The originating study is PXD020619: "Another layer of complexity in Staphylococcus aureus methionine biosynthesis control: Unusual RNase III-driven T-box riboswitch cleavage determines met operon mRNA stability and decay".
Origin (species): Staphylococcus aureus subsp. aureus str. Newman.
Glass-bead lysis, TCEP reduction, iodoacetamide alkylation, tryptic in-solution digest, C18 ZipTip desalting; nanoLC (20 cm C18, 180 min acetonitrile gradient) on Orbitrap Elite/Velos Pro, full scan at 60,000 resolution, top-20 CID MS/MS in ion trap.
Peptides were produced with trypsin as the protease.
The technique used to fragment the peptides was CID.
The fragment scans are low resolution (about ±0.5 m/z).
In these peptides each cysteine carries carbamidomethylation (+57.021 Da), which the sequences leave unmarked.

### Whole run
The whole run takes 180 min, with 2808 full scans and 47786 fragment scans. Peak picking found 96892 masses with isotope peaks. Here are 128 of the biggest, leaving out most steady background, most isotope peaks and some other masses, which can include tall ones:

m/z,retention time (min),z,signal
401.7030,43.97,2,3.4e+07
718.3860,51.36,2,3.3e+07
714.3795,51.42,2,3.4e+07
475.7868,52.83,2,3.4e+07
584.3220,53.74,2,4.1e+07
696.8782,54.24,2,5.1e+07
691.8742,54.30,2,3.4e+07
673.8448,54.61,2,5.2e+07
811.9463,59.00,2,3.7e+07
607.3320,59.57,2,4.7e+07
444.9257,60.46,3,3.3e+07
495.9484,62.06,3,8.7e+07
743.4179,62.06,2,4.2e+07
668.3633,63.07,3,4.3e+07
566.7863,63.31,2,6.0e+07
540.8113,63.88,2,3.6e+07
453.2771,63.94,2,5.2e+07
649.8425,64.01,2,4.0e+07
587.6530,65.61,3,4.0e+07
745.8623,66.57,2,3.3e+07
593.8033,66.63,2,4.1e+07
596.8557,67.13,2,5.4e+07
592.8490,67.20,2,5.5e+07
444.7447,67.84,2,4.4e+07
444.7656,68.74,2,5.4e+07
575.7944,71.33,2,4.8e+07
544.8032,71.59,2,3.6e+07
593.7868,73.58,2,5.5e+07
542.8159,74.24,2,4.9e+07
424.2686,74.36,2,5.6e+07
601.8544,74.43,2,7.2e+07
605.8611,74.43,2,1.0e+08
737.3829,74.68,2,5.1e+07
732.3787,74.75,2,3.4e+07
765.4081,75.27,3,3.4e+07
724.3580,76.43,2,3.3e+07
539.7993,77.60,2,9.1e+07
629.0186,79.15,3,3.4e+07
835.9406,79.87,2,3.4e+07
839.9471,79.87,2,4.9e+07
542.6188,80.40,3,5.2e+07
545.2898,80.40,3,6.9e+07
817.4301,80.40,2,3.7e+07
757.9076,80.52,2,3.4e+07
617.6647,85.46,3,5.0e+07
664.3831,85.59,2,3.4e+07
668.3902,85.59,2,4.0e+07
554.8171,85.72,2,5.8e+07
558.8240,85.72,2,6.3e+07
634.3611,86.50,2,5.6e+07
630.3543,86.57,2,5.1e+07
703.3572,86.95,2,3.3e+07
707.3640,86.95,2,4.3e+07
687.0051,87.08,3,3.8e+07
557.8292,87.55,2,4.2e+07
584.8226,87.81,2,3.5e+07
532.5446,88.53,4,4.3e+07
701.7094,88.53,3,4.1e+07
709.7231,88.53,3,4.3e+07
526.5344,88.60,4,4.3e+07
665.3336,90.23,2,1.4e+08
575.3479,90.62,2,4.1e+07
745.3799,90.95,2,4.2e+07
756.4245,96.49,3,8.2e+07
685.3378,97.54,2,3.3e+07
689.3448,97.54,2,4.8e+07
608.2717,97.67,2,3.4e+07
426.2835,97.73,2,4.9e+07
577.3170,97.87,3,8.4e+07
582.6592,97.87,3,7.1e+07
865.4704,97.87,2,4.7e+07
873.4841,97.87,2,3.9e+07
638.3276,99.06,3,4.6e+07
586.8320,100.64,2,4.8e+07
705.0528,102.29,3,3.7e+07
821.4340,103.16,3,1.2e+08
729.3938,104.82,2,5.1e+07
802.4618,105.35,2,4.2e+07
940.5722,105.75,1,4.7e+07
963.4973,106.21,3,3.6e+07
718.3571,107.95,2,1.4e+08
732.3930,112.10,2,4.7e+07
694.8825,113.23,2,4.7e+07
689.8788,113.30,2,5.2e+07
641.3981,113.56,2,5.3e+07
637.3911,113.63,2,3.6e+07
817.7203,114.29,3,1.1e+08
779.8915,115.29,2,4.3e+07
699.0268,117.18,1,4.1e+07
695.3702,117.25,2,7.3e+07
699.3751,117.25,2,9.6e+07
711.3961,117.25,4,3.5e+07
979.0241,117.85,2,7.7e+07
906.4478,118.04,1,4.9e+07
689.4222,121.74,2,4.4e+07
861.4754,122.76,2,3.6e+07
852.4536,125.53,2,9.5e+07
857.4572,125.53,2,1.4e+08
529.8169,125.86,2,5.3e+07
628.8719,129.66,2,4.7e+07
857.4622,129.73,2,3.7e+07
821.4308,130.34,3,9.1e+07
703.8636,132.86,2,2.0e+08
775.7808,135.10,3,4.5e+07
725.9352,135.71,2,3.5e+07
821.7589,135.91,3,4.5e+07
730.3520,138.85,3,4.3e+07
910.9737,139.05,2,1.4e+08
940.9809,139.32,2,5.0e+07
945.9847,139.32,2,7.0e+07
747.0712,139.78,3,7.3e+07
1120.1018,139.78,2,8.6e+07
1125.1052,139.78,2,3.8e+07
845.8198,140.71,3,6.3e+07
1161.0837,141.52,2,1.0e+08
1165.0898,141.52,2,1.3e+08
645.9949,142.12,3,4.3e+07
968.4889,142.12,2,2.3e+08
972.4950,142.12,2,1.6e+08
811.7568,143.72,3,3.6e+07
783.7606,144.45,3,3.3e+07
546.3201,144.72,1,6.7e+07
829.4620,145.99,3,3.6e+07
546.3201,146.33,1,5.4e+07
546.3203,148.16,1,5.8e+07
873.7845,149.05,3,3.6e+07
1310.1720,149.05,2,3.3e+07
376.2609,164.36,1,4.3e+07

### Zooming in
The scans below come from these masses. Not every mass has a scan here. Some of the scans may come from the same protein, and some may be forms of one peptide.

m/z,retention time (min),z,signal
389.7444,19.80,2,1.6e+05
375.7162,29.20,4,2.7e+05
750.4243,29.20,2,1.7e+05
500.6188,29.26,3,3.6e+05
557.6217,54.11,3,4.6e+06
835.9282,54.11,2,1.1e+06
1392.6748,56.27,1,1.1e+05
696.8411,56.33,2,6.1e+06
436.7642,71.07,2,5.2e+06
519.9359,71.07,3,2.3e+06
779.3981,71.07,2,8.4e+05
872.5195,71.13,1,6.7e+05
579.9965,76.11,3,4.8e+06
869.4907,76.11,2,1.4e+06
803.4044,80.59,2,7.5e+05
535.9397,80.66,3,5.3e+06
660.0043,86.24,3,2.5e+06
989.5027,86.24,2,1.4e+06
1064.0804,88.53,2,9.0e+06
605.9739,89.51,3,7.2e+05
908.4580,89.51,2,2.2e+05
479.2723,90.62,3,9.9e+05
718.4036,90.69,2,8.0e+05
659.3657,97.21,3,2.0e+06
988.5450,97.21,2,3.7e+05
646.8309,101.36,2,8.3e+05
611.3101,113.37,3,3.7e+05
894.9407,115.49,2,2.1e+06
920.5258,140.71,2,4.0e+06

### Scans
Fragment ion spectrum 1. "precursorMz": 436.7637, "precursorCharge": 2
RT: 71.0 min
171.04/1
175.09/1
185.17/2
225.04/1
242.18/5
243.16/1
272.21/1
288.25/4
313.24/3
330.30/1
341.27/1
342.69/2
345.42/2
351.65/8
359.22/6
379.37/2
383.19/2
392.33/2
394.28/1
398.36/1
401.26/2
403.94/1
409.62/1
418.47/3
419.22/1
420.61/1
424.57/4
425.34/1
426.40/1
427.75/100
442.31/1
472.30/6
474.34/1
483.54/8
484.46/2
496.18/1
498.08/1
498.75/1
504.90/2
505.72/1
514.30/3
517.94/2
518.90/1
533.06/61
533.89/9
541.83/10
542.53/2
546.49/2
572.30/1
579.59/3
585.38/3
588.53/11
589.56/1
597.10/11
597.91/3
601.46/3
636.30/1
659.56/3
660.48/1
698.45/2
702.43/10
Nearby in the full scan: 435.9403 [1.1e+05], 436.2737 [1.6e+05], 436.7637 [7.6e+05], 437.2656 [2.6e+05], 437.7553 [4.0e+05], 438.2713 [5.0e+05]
Ion assignments: y2 = 288.25, y6^2 = 351.65, y3 = 359.22, parent-H2O^2 = 427.75, y4 = 472.30, b5 = 514.30, b6 = 585.38, y5 = 601.46, y6 = 702.43
Peptide candidates:
  GLTELALR [0.99]
Source protein: 5-methyltetrahydrofolate-homocysteine methyltransferase (metH, A0A0H3KAS5)

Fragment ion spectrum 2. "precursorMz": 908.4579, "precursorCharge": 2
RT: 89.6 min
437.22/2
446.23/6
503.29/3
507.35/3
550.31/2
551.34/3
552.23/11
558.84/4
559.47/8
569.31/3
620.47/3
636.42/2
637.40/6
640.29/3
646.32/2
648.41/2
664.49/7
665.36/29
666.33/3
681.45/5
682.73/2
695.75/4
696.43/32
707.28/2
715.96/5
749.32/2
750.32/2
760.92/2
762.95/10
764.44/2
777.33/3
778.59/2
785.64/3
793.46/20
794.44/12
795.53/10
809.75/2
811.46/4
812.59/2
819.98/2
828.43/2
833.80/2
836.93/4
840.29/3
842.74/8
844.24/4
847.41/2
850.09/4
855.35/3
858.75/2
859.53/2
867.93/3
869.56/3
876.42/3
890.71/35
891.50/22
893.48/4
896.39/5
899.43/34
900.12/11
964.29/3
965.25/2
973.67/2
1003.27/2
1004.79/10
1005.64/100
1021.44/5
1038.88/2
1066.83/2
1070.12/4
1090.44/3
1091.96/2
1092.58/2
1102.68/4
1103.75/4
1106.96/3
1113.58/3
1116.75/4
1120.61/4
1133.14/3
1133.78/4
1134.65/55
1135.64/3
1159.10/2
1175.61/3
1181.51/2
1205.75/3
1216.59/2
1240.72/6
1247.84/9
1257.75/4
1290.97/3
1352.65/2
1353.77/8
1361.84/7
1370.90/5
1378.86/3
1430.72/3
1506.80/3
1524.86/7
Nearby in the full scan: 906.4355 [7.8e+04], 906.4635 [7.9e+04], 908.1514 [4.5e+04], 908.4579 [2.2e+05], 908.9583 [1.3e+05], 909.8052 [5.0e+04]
Ion assignments: b3-H2O = 437.22, y3 = 446.23, b4-H2O = 551.34, b4-NH3 = 552.23, y4 = 559.47, b4 = 569.31, b5-NH3 = 665.36, b5-NH3+i = 666.33, y5 = 696.43, y12^2 = 762.95, b6-H2O = 793.46, y6 = 795.53, b6 = 811.46, b6+i = 812.59, parent-H2O^2 = 899.43, y8 = 1005.64, b9-H2O = 1102.68, y9-H2O = 1116.75, b9 = 1120.61, y9 = 1134.65, y9+i = 1135.64, b10-NH3 = 1240.72, y10 = 1247.84, b10 = 1257.75, b11-NH3 = 1353.77, y11 = 1361.84, b11 = 1370.90, y12 = 1524.86
Peptide candidates:
  QYYNIEPLVHITCR(+10.01) [0.99]
Source protein: 5-methyltetrahydrofolate-homocysteine methyltransferase (metH, A0A0H3KAS5)

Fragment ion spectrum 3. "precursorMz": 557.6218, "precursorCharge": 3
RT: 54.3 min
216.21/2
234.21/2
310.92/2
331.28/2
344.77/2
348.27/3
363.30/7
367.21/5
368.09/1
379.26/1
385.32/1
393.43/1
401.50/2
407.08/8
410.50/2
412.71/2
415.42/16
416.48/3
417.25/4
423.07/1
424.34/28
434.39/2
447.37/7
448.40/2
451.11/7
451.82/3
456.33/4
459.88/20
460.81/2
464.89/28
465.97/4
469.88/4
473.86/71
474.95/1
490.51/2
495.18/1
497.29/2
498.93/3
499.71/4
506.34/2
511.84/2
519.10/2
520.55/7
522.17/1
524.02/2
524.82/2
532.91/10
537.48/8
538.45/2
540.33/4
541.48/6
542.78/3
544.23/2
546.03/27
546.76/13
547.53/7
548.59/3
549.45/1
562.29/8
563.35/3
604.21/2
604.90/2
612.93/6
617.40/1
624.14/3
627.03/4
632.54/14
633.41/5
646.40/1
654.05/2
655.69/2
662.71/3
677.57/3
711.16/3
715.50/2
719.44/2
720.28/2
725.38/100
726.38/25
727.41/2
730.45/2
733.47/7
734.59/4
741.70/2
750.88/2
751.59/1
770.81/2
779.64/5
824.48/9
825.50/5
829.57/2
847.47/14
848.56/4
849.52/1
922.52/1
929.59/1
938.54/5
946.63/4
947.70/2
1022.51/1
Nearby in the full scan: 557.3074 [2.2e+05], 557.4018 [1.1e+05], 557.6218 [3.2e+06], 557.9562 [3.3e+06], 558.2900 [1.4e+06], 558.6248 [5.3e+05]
Ion assignments: y2-H2O = 216.21, y3 = 348.27, b8^2 = 367.21, b9-H2O^2 = 415.42, b9^2 = 424.34, y4 = 447.37, y4+i = 448.40, b10-H2O^2 = 464.89, y8^2 = 469.88, b10^2 = 473.86, y5 = 562.29, y5+i = 563.35, b12^2 = 612.93, b7 = 632.54, b7+i = 633.41, b14^2 = 719.44, y6 = 725.38, y6+i = 726.38, b8 = 733.47, b8+i = 734.59, y7 = 824.48, y7+i = 825.50, b9 = 847.47, b9+i = 848.56, y8 = 938.54, b10 = 946.63, b10+i = 947.70
Peptide candidates:
  VGHLPGATNVYDVNSK [0.99]
Source protein: 5-methyltetrahydrofolate-homocysteine methyltransferase (metH, A0A0H3KAS5)

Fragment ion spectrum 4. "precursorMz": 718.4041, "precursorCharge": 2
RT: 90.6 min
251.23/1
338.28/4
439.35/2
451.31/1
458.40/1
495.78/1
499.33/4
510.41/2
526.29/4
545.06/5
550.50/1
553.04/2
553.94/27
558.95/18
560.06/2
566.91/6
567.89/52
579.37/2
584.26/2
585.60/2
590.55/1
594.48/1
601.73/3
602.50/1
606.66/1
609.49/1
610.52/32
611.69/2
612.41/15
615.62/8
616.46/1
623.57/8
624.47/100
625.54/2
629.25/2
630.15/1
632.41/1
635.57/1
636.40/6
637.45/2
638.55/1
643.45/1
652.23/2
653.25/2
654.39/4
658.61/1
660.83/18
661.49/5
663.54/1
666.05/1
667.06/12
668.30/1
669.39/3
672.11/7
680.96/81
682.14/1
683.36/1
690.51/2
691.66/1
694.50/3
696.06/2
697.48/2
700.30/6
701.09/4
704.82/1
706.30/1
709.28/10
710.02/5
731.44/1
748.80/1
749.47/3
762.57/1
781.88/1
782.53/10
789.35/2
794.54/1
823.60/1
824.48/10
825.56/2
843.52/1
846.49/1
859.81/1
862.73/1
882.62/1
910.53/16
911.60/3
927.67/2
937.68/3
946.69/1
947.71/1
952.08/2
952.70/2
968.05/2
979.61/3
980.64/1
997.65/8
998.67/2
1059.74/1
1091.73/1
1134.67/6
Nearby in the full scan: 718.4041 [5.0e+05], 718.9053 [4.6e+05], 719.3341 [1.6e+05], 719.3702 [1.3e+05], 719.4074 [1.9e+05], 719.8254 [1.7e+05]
Ion assignments: b4 = 499.33, y5 = 526.29, b10-H2O^2 = 558.95, b10^2 = 567.89, b5 = 612.41, b11-H2O^2 = 615.62, b11^2 = 624.47, y6-H2O = 636.40, y6-H2O+i = 637.45, y6 = 654.39, y12^2 = 660.83, b6 = 669.39, b12^2 = 680.96, parent-H2O^2 = 709.28, y7-H2O = 749.47, b7 = 782.53, y8 = 824.48, y8+i = 825.56, b8 = 910.53, b8+i = 911.60, y9 = 937.68, b9-H2O = 979.61, b9 = 997.65, b9+i = 998.67, b10 = 1134.67
Peptide candidates:
  DRNLIGLQSHLLG [0.99]
Source protein: 5-methyltetrahydrofolate-homocysteine methyltransferase (metH, A0A0H3KAS5)

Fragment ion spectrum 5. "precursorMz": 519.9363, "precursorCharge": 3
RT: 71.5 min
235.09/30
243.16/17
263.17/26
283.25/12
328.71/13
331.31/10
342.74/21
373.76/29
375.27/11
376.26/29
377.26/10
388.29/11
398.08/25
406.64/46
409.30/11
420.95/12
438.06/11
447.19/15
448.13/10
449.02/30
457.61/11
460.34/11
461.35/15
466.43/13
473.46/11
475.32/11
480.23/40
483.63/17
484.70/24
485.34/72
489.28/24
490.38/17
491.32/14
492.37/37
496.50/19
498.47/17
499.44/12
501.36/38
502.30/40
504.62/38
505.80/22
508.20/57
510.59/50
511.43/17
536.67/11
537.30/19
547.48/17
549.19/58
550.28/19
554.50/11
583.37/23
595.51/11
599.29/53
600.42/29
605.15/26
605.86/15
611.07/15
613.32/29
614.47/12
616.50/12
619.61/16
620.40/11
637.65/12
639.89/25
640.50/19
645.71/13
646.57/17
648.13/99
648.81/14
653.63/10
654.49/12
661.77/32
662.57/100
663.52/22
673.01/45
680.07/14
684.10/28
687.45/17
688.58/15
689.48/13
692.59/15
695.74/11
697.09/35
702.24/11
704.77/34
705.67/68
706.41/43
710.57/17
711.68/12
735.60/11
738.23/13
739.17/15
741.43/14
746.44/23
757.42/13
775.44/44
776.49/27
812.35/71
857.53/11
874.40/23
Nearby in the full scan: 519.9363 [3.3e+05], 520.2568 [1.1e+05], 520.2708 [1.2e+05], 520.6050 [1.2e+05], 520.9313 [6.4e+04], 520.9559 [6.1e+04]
Ion assignments: y3 = 388.29, b8^2 = 406.64, y7^2 = 409.30, y9^2 = 473.46, b9^2 = 480.23, y4 = 485.34, b10^2 = 537.30, y5 = 599.29, b5 = 613.32, b5+i = 614.47, b13^2 = 692.59, b7 = 741.43, y6 = 746.44, b8 = 812.35, y8 = 874.40
Peptide candidates:
  THFNIAGAFNPNVR [0.99]
Source protein: 5-methyltetrahydrofolate-homocysteine methyltransferase (metH, A0A0H3KAS5)

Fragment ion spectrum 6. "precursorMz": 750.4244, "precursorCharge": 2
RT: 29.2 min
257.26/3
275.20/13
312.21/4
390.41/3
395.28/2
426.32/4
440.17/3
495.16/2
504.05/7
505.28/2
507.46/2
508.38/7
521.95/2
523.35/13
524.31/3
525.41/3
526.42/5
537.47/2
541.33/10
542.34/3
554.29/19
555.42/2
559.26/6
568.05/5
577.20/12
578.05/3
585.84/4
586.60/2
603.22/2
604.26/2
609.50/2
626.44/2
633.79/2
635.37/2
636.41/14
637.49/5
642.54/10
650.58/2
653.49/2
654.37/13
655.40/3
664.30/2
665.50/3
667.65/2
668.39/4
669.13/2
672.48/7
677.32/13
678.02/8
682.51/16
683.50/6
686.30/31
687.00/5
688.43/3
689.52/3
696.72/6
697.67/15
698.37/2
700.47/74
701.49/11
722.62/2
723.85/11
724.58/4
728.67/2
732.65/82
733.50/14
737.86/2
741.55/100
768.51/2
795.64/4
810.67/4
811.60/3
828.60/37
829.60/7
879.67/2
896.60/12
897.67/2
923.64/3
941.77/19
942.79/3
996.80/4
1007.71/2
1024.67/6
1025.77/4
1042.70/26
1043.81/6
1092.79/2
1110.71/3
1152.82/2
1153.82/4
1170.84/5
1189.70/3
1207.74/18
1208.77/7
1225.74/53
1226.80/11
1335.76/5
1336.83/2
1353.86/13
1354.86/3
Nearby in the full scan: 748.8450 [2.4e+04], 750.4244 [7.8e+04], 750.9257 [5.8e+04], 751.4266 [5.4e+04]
Ion assignments: y2-H2O = 257.26, y2 = 275.20, b3-H2O = 312.21, y3 = 390.41, y9^2 = 521.95, b5-H2O = 541.33, b5 = 559.26, y11^2 = 642.54, b6-H2O = 654.37, b6 = 672.48, y6-H2O = 682.51, y12^2 = 686.30, y6 = 700.47, y6+i = 701.49, parent-H2O^2 = 741.55, y7-H2O = 810.67, y7 = 828.60, y7+i = 829.60, b8-H2O = 879.67, y8-H2O = 923.64, y8 = 941.77, y8+i = 942.79, b9 = 996.80, y9-H2O = 1024.67, y9 = 1042.70, y9+i = 1043.81, b10-H2O = 1092.79, b10 = 1110.71, y10-H2O = 1152.82, y10-NH3 = 1153.82, y10 = 1170.84, b11-H2O = 1207.74, b11 = 1225.74, b11+i = 1226.80, b12-H2O = 1335.76, b12 = 1353.86, b12+i = 1354.86
Peptide candidates:
  ESIQTLKPVNDKK [0.99]
Source protein: 5-methyltetrahydrofolate-homocysteine methyltransferase (metH, A0A0H3KAS5)

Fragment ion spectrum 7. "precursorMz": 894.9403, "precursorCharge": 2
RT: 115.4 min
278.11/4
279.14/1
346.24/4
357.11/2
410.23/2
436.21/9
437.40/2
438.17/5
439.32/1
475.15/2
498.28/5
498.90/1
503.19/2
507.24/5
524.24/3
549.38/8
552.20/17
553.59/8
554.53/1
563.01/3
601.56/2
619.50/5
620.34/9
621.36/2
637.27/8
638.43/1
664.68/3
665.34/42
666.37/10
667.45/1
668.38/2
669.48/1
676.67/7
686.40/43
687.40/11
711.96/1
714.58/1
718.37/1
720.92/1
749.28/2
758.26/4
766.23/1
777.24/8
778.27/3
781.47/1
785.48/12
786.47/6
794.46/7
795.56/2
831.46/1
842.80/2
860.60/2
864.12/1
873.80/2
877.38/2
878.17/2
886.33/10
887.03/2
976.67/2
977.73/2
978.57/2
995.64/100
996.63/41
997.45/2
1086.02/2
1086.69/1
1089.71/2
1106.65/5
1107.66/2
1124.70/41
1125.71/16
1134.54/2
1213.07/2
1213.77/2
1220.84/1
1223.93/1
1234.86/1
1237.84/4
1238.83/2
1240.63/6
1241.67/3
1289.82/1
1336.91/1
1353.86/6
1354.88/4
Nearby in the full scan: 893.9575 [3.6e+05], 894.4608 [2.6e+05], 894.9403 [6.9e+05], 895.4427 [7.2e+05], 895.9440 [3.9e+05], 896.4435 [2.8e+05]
Ion assignments: a3 = 410.23, y3 = 436.21, y3+i = 437.40, b3 = 438.17, b3+i = 439.32, y8^2 = 498.28, a4 = 524.24, y4 = 549.38, b4 = 552.20, y9^2 = 563.01, y10^2 = 619.50, a5 = 637.27, b5 = 665.34, b5+i = 666.37, y5-H2O = 668.38, y11^2 = 676.67, y5 = 686.40, y5+i = 687.40, b6-NH3 = 777.24, b6-NH3+i = 778.27, y6 = 785.48, y6+i = 786.47, b6 = 794.46, b6+i = 795.56, parent-H2O^2 = 886.33, y8 = 995.64, y8+i = 996.63, y9-H2O = 1106.65, y9 = 1124.70, y9+i = 1125.71, y10 = 1237.84, y10+i = 1238.83, b10 = 1240.63, b10+i = 1241.67, b11 = 1353.86, b11+i = 1354.88
Peptide candidates:
  (-17.03)-QYYNIEPLVHITCR [0.99]
Source protein: 5-methyltetrahydrofolate-homocysteine methyltransferase (metH, A0A0H3KAS5)

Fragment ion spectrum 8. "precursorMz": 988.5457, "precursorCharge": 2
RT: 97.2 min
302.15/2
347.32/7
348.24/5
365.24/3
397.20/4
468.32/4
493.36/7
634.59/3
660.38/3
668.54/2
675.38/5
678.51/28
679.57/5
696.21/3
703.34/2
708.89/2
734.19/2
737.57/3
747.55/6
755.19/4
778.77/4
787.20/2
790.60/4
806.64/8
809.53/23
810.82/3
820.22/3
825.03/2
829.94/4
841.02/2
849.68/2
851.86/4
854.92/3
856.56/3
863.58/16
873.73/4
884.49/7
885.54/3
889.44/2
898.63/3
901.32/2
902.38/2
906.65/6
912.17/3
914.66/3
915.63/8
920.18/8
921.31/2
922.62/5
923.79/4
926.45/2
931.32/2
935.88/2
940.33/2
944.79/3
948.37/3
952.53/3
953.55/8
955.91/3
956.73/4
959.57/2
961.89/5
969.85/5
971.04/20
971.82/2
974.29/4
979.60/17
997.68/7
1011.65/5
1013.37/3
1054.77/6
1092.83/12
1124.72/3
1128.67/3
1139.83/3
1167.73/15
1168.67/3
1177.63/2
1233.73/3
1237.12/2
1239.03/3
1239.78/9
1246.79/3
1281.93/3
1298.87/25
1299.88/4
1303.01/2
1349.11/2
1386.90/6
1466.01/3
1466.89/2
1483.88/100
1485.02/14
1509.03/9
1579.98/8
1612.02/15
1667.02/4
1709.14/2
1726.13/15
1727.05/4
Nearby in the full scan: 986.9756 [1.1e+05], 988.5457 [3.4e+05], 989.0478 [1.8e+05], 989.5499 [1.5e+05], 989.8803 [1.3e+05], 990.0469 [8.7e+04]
Ion assignments: b3-H2O = 347.32, b3 = 365.24, y4 = 468.32, b4 = 493.36, y6 = 678.51, y6+i = 679.57, b6 = 737.57, y14^2 = 806.64, y7 = 809.53, a7 = 856.56, y15^2 = 863.58, b7 = 884.49, b7+i = 885.54, y16^2 = 920.18, y8 = 922.62, y8+i = 923.79, b8 = 997.68, b9 = 1054.77, y10 = 1092.83, a10 = 1139.83, b10 = 1167.73, b10+i = 1168.67, y11 = 1239.78, b11 = 1298.87, b11+i = 1299.88, y12 = 1386.90, y13 = 1483.88, y13+i = 1485.02, b13 = 1509.03, b14 = 1579.98, y14 = 1612.02, b15 = 1667.02, y15 = 1726.13, y15+i = 1727.05
Peptide candidates:
  HLNKPFFIGIMPIASYK [0.99]
Source protein: 5-methyltetrahydrofolate-homocysteine methyltransferase (metH, A0A0H3KAS5)

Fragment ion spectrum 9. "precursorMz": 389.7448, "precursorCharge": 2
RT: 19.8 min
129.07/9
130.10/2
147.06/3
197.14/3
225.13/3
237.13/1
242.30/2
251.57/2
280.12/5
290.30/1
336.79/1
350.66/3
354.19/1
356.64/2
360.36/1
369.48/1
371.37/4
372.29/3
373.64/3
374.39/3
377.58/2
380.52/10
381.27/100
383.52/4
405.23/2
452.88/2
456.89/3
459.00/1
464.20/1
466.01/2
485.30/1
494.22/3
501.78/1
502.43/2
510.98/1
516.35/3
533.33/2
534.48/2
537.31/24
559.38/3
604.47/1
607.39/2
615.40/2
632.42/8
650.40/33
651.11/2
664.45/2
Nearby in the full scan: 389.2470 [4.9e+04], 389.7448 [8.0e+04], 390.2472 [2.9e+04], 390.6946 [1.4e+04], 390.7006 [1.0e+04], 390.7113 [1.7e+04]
Ion assignments: y1-H2O = 129.07, y1 = 147.06, b2-NH3 = 225.13, b2 = 242.30, y4 = 374.39, parent-H2O^2 = 380.52, b5-NH3 = 516.35, b5 = 533.33, y5 = 537.31, b6-NH3 = 615.40, b6 = 632.42, y6 = 650.40
Peptide candidates:
  KLYGAVK [0.99]
Source protein: 5-methyltetrahydrofolate-homocysteine methyltransferase (metH, A0A0H3KAS5)

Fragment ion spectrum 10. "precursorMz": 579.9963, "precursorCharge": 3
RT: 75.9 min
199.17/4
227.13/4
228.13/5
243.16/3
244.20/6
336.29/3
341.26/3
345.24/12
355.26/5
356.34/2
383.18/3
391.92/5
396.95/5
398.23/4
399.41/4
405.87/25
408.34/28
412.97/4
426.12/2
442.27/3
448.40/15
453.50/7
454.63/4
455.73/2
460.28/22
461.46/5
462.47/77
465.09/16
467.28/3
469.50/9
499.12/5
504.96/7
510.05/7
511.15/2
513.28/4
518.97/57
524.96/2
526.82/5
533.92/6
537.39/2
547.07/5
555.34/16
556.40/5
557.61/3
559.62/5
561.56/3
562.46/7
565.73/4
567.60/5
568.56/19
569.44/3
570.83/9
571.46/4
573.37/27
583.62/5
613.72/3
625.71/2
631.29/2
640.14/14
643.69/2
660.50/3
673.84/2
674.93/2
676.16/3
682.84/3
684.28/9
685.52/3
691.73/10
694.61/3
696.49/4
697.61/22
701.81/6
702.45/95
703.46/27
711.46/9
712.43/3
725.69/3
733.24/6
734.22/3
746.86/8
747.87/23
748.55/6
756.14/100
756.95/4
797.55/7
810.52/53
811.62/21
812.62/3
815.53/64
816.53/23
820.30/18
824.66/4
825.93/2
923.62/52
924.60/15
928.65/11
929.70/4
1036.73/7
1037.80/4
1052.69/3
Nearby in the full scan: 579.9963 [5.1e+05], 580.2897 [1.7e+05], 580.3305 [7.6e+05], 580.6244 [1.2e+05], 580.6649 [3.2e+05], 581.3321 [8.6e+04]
Ion assignments: b2 = 228.13, y2 = 244.20, y3 = 345.24, b7^2 = 405.87, y7^2 = 408.34, y4-H2O = 442.27, y4 = 460.28, y4+i = 461.46, b8^2 = 462.47, y8^2 = 465.09, b4 = 513.28, b9^2 = 518.97, y5-H2O = 555.34, y5 = 573.37, b11^2 = 640.14, y12^2 = 691.73, b12^2 = 697.61, y6 = 702.45, y6+i = 703.46, b6 = 711.46, b6+i = 712.43, y13^2 = 756.14, b7 = 810.52, b7+i = 811.62, y7 = 815.53, y7+i = 816.53, y14^2 = 820.30, b8 = 923.62, b8+i = 924.60, y8 = 928.65, y8+i = 929.70, b9 = 1036.73, b9+i = 1037.80
Peptide candidates:
  VQERPTVIIELDTPK [0.99]
Source protein: 5-methyltetrahydrofolate-homocysteine methyltransferase (metH, A0A0H3KAS5)

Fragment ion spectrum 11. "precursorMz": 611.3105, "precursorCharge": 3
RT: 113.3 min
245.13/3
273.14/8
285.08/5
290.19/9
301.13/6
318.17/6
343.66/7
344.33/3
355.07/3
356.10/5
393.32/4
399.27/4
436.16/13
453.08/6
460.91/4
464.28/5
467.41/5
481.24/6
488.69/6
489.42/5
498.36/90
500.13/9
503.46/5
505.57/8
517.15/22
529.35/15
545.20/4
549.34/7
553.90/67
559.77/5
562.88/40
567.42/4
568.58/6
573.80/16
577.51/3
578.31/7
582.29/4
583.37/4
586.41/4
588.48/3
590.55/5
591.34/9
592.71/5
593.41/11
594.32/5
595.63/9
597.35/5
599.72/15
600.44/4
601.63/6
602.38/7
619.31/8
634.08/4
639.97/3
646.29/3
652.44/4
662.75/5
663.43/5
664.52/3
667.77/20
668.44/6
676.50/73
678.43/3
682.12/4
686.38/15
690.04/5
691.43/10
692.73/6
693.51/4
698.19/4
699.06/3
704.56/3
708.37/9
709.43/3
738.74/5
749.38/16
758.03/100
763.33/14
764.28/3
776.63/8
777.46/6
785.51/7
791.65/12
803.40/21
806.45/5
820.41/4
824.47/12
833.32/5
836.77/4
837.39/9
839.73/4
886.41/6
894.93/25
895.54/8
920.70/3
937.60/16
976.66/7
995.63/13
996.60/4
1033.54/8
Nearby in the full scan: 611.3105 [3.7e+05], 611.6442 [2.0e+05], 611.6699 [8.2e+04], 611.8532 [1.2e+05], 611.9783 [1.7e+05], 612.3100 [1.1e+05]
Against scan 7, the neutral mass is about 43.04 Da heavier. Recurring here: that scan's y3, y4, y5, y6, y8, y8^2, y9^2 and y11^2. Shifted by that mass: scan 7's b3 to 481.24, b5 to 708.37, b6 to 837.39.
Ion assignments: a2 = 290.19, y3 = 436.16, b3 = 481.24, y8^2 = 498.36, y4 = 549.34, y9^2 = 562.88, b9^2 = 573.80, y11^2 = 676.50, y5 = 686.38, b5-NH3 = 691.43, b5 = 708.37, b5+i = 709.43, y12^2 = 758.03, y6 = 785.51, b6 = 837.39, y8 = 995.63, y8+i = 996.60
Peptide candidates:
  (+26.02)-QYYNIEPLVHITCR [0.80]
Source protein: 5-methyltetrahydrofolate-homocysteine methyltransferase (metH, A0A0H3KAS5), if the peptide is right

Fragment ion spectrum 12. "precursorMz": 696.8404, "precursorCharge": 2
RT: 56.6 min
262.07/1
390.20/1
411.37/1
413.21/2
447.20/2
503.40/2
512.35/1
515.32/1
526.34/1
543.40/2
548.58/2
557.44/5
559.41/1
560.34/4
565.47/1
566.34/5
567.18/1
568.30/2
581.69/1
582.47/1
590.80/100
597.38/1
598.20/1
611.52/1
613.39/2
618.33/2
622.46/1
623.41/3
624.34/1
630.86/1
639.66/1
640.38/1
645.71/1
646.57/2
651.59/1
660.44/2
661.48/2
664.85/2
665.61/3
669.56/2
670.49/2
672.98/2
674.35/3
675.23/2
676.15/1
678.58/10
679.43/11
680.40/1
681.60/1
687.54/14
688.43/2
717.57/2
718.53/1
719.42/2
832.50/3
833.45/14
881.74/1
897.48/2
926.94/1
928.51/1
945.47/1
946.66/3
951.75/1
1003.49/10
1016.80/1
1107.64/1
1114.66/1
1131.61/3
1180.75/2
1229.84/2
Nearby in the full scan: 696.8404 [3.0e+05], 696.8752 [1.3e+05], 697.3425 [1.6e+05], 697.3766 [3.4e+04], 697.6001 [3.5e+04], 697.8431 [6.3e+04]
Ion assignments: b4 = 447.20, y11-H2O^2 = 557.44, b5 = 560.34, y11^2 = 566.34, y6 = 618.33, y12^2 = 623.41, b6 = 674.35, b6+i = 675.23, parent-H2O^2 = 687.54, y7 = 719.42, y8 = 833.45, y9 = 946.66, y10 = 1003.49, y11 = 1131.61
Peptide candidates:
  FNQGINTDGDALK [0.99]
Source protein: 5-methyltetrahydrofolate-homocysteine methyltransferase (metH, A0A0H3KAS5)

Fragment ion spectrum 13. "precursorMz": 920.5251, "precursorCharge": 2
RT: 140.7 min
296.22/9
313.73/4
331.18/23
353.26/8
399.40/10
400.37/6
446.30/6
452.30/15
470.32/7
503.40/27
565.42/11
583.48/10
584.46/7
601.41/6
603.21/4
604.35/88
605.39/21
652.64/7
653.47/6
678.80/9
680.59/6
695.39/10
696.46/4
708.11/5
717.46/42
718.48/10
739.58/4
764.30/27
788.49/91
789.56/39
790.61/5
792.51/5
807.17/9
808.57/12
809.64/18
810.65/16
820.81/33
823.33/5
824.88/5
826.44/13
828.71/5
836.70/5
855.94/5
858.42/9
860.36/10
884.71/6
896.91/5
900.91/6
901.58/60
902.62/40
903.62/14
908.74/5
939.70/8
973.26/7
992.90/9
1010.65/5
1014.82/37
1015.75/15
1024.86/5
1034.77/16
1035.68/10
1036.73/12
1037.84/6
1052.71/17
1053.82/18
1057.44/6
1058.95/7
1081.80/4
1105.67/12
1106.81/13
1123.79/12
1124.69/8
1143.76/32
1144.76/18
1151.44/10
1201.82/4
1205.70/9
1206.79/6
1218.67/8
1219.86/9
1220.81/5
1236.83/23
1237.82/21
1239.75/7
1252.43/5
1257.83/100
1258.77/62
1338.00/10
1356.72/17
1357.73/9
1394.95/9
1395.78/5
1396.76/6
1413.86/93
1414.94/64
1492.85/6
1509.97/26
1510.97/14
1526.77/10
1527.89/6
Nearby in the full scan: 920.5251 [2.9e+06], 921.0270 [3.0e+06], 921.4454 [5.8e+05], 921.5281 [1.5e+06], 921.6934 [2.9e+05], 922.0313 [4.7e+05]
Ion assignments: b3-H2O = 296.22, y3 = 331.18, a4 = 399.40, y4 = 446.30, y5 = 503.40, b6-H2O = 565.42, b6 = 583.48, y6 = 604.35, y6+i = 605.39, b7-NH3 = 680.59, y7 = 717.46, y7+i = 718.48, y15^2 = 764.30, y8 = 788.49, y8+i = 789.56, b8-H2O = 808.57, b8-NH3 = 809.64, y16^2 = 820.81, b8 = 826.44, y9 = 901.58, y9+i = 902.62, b9 = 939.70, y10 = 1014.82, y10+i = 1015.75, b10-H2O = 1034.77, b10 = 1052.71, b11-H2O = 1105.67, b11-NH3 = 1106.81, b11 = 1123.79, b11+i = 1124.69, y11 = 1143.76, y11+i = 1144.76, b12-NH3 = 1219.86, b12-NH3+i = 1220.81, b12 = 1236.83, b12+i = 1237.82, y12-H2O = 1239.75, y12 = 1257.83, y12+i = 1258.77, b13 = 1338.00, y13 = 1356.72, y13+i = 1357.73, b14 = 1394.95, y14-NH3 = 1396.76, y14 = 1413.86, y14+i = 1414.94, b15-NH3 = 1492.85, b15 = 1509.97, b15+i = 1510.97
Peptide candidates:
  LSLIGVNEILAITGDPSK [0.99]
Source protein: 5-methyltetrahydrofolate-homocysteine methyltransferase (metH, A0A0H3KAS5)

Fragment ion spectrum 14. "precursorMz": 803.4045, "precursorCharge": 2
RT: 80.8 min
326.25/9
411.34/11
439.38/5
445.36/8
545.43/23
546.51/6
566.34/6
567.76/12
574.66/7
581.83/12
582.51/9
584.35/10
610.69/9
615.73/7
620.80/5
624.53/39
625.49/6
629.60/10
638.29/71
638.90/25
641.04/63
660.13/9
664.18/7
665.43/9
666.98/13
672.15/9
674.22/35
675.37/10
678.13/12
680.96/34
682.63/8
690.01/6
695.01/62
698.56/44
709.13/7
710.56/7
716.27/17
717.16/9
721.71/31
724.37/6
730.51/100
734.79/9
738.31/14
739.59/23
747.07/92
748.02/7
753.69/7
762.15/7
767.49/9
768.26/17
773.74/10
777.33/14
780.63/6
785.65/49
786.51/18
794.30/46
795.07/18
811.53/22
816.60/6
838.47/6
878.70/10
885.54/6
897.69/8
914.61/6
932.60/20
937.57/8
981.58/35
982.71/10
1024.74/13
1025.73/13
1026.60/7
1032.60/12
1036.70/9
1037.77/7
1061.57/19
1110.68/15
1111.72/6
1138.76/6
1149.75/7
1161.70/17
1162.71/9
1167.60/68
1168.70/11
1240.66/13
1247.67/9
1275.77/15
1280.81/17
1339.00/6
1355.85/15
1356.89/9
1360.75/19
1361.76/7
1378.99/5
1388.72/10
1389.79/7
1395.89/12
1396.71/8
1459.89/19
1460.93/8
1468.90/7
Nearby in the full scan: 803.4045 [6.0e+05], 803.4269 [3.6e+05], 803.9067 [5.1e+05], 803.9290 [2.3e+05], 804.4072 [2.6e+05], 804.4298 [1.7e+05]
Ion assignments: a4 = 439.38, y4 = 445.36, y10^2 = 620.80, b10^2 = 638.29, b11^2 = 695.01, b12^2 = 730.51, y12^2 = 734.79, b6 = 738.31, parent-H2O^2 = 794.30, b7 = 885.54, y8 = 1024.74, b8 = 1032.60, b9 = 1161.70, b9+i = 1162.71, y10 = 1240.66, b10 = 1275.77, y11 = 1355.85, y11+i = 1356.89, b11 = 1388.72, b11+i = 1389.79, b12 = 1459.89, b12+i = 1460.93, y12 = 1468.90
Peptide candidates:
  HLDTDRFFENIAK [0.99]
Source protein: 5-methyltetrahydrofolate-homocysteine methyltransferase (metH, A0A0H3KAS5)

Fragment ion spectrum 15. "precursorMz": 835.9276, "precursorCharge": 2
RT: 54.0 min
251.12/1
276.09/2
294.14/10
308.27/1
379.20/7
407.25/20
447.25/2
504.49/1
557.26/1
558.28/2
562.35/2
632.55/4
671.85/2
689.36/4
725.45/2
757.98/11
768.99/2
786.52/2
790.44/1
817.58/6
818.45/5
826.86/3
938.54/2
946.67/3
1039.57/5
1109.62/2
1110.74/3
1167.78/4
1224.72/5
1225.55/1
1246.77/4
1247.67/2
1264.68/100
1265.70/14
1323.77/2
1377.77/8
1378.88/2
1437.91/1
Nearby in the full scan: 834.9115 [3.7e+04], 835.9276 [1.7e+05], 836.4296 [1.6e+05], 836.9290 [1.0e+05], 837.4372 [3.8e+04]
The same neutral mass as scan 3, in a different charge state and at about the same time. Shared peaks include scan 3's b7, b10, y4, y5, y6 and y8.
Ion assignments: b3 = 294.14, a4 = 379.20, b4 = 407.25, y4 = 447.25, y5 = 562.35, b7 = 632.55, y13^2 = 689.36, y6 = 725.45, y14^2 = 757.98, parent-H2O^2 = 826.86, y8 = 938.54, b10 = 946.67, y9 = 1039.57, b11 = 1109.62, y10 = 1110.74, y11 = 1167.78, b12 = 1224.72, b12+i = 1225.55, y12-H2O = 1246.77, y12 = 1264.68, y12+i = 1265.70, b13 = 1323.77, y13 = 1377.77, y13+i = 1378.88
Peptide candidates:
  VGHLPGATNVYDVNSK [0.99]
Source protein: 5-methyltetrahydrofolate-homocysteine methyltransferase (metH, A0A0H3KAS5)

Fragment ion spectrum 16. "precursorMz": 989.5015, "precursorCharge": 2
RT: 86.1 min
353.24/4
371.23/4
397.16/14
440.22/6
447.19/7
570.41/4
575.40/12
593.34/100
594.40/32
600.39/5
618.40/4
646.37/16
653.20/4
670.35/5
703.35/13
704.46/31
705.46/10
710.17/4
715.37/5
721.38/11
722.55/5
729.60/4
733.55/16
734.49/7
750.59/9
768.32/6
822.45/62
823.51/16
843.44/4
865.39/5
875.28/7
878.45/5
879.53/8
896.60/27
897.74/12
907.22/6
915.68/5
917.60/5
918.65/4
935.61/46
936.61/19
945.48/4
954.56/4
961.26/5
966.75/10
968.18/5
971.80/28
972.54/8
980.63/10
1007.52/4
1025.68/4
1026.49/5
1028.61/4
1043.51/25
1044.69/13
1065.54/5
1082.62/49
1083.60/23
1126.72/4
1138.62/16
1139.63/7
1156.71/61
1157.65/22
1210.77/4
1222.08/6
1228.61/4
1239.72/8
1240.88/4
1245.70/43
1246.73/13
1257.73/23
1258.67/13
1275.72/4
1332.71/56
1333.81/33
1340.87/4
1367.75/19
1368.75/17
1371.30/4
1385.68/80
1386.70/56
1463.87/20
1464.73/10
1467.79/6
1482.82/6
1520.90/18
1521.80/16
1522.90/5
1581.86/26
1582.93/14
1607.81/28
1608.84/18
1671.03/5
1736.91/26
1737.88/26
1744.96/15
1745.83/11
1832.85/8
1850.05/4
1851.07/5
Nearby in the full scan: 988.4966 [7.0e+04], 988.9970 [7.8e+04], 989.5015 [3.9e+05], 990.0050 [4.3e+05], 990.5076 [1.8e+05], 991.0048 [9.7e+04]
Ion assignments: b3-H2O = 353.24, b3 = 371.23, y3 = 397.16, b4-H2O = 440.22, y5-H2O = 575.40, y5 = 593.34, y5+i = 594.40, a6 = 618.40, b6 = 646.37, y6-H2O = 703.35, b7-H2O = 715.37, y6 = 721.38, y6+i = 722.55, y7 = 822.45, y7+i = 823.51, b8-H2O = 878.45, b8 = 896.60, b8+i = 897.74, y8-H2O = 917.60, y8 = 935.61, y8+i = 936.61, parent-H2O^2 = 980.63, b9-NH3 = 1026.49, b9 = 1043.51, b9+i = 1044.69, y9-NH3 = 1065.54, y9 = 1082.62, y9+i = 1083.60, b10-H2O = 1138.62, b10 = 1156.71, b10+i = 1157.65, y10-NH3 = 1228.61, b11-H2O = 1239.72, b11-H2O+i = 1240.88, y10 = 1245.70, y10+i = 1246.73, b11 = 1257.73, b11+i = 1258.67, y11 = 1332.71, y11+i = 1333.81, b12-H2O = 1367.75, b12-H2O+i = 1368.75, b12 = 1385.68, b12+i = 1386.70, y12 = 1463.87, b13 = 1482.82, y13 = 1520.90, y13+i = 1521.80, b14 = 1581.86, b14+i = 1582.93, y14 = 1607.81, y14+i = 1608.84, y15 = 1736.91, y15+i = 1737.88, b15 = 1744.96, b15+i = 1745.83, y16-NH3 = 1832.85, y16 = 1850.05, y16+i = 1851.07
Peptide candidates:
  KIESGMSYFITQPVYSK [0.99]
Source protein: 5-methyltetrahydrofolate-homocysteine methyltransferase (metH, A0A0H3KAS5)

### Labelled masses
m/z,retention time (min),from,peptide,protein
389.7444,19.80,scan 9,KLYGAVK,metH
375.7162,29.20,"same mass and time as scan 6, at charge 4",ESIQTLKPVNDKK,metH
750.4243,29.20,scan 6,ESIQTLKPVNDKK,metH
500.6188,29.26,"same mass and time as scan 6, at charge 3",ESIQTLKPVNDKK,metH
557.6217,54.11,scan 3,VGHLPGATNVYDVNSK,metH
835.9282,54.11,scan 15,VGHLPGATNVYDVNSK,metH
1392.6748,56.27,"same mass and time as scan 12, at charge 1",FNQGINTDGDALK,metH
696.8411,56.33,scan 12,FNQGINTDGDALK,metH
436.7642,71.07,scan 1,GLTELALR,metH
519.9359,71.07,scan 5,THFNIAGAFNPNVR,metH
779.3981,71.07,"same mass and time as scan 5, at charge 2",THFNIAGAFNPNVR,metH
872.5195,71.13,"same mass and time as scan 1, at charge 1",GLTELALR,metH
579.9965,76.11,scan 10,VQERPTVIIELDTPK,metH
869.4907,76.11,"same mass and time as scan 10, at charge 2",VQERPTVIIELDTPK,metH
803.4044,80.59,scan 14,HLDTDRFFENIAK,metH
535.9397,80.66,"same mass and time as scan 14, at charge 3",HLDTDRFFENIAK,metH
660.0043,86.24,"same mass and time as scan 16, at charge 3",KIESGMSYFITQPVYSK,metH
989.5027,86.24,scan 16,KIESGMSYFITQPVYSK,metH
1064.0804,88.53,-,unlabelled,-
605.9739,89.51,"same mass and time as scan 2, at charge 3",QYYNIEPLVHITCR(+10.01),metH
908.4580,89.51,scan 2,QYYNIEPLVHITCR(+10.01),metH
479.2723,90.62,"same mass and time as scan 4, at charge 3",DRNLIGLQSHLLG,metH
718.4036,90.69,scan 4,DRNLIGLQSHLLG,metH
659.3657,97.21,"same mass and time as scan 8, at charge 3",HLNKPFFIGIMPIASYK,metH
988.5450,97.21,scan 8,HLNKPFFIGIMPIASYK,metH
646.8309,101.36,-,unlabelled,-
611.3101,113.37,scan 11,(+26.02)-QYYNIEPLVHITCR (uncertain),"metH, if the peptide is right"
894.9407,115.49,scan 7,(-17.03)-QYYNIEPLVHITCR,metH
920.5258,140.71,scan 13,LSLIGVNEILAITGDPSK,metH

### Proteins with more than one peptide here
- Scans 1, 2, 3, 4, 5, 6, 7, 8, 9, 10, 12, 13, 14, 15 and 16: 13 peptides of 5-methyltetrahydrofolate-homocysteine methyltransferase (metH, A0A0H3KAS5). These scans cover residues 280-292, 317-344, 376-457, 460-480, 485-501 and 513-529 of its 613 residues. Scan 11 may belong here too.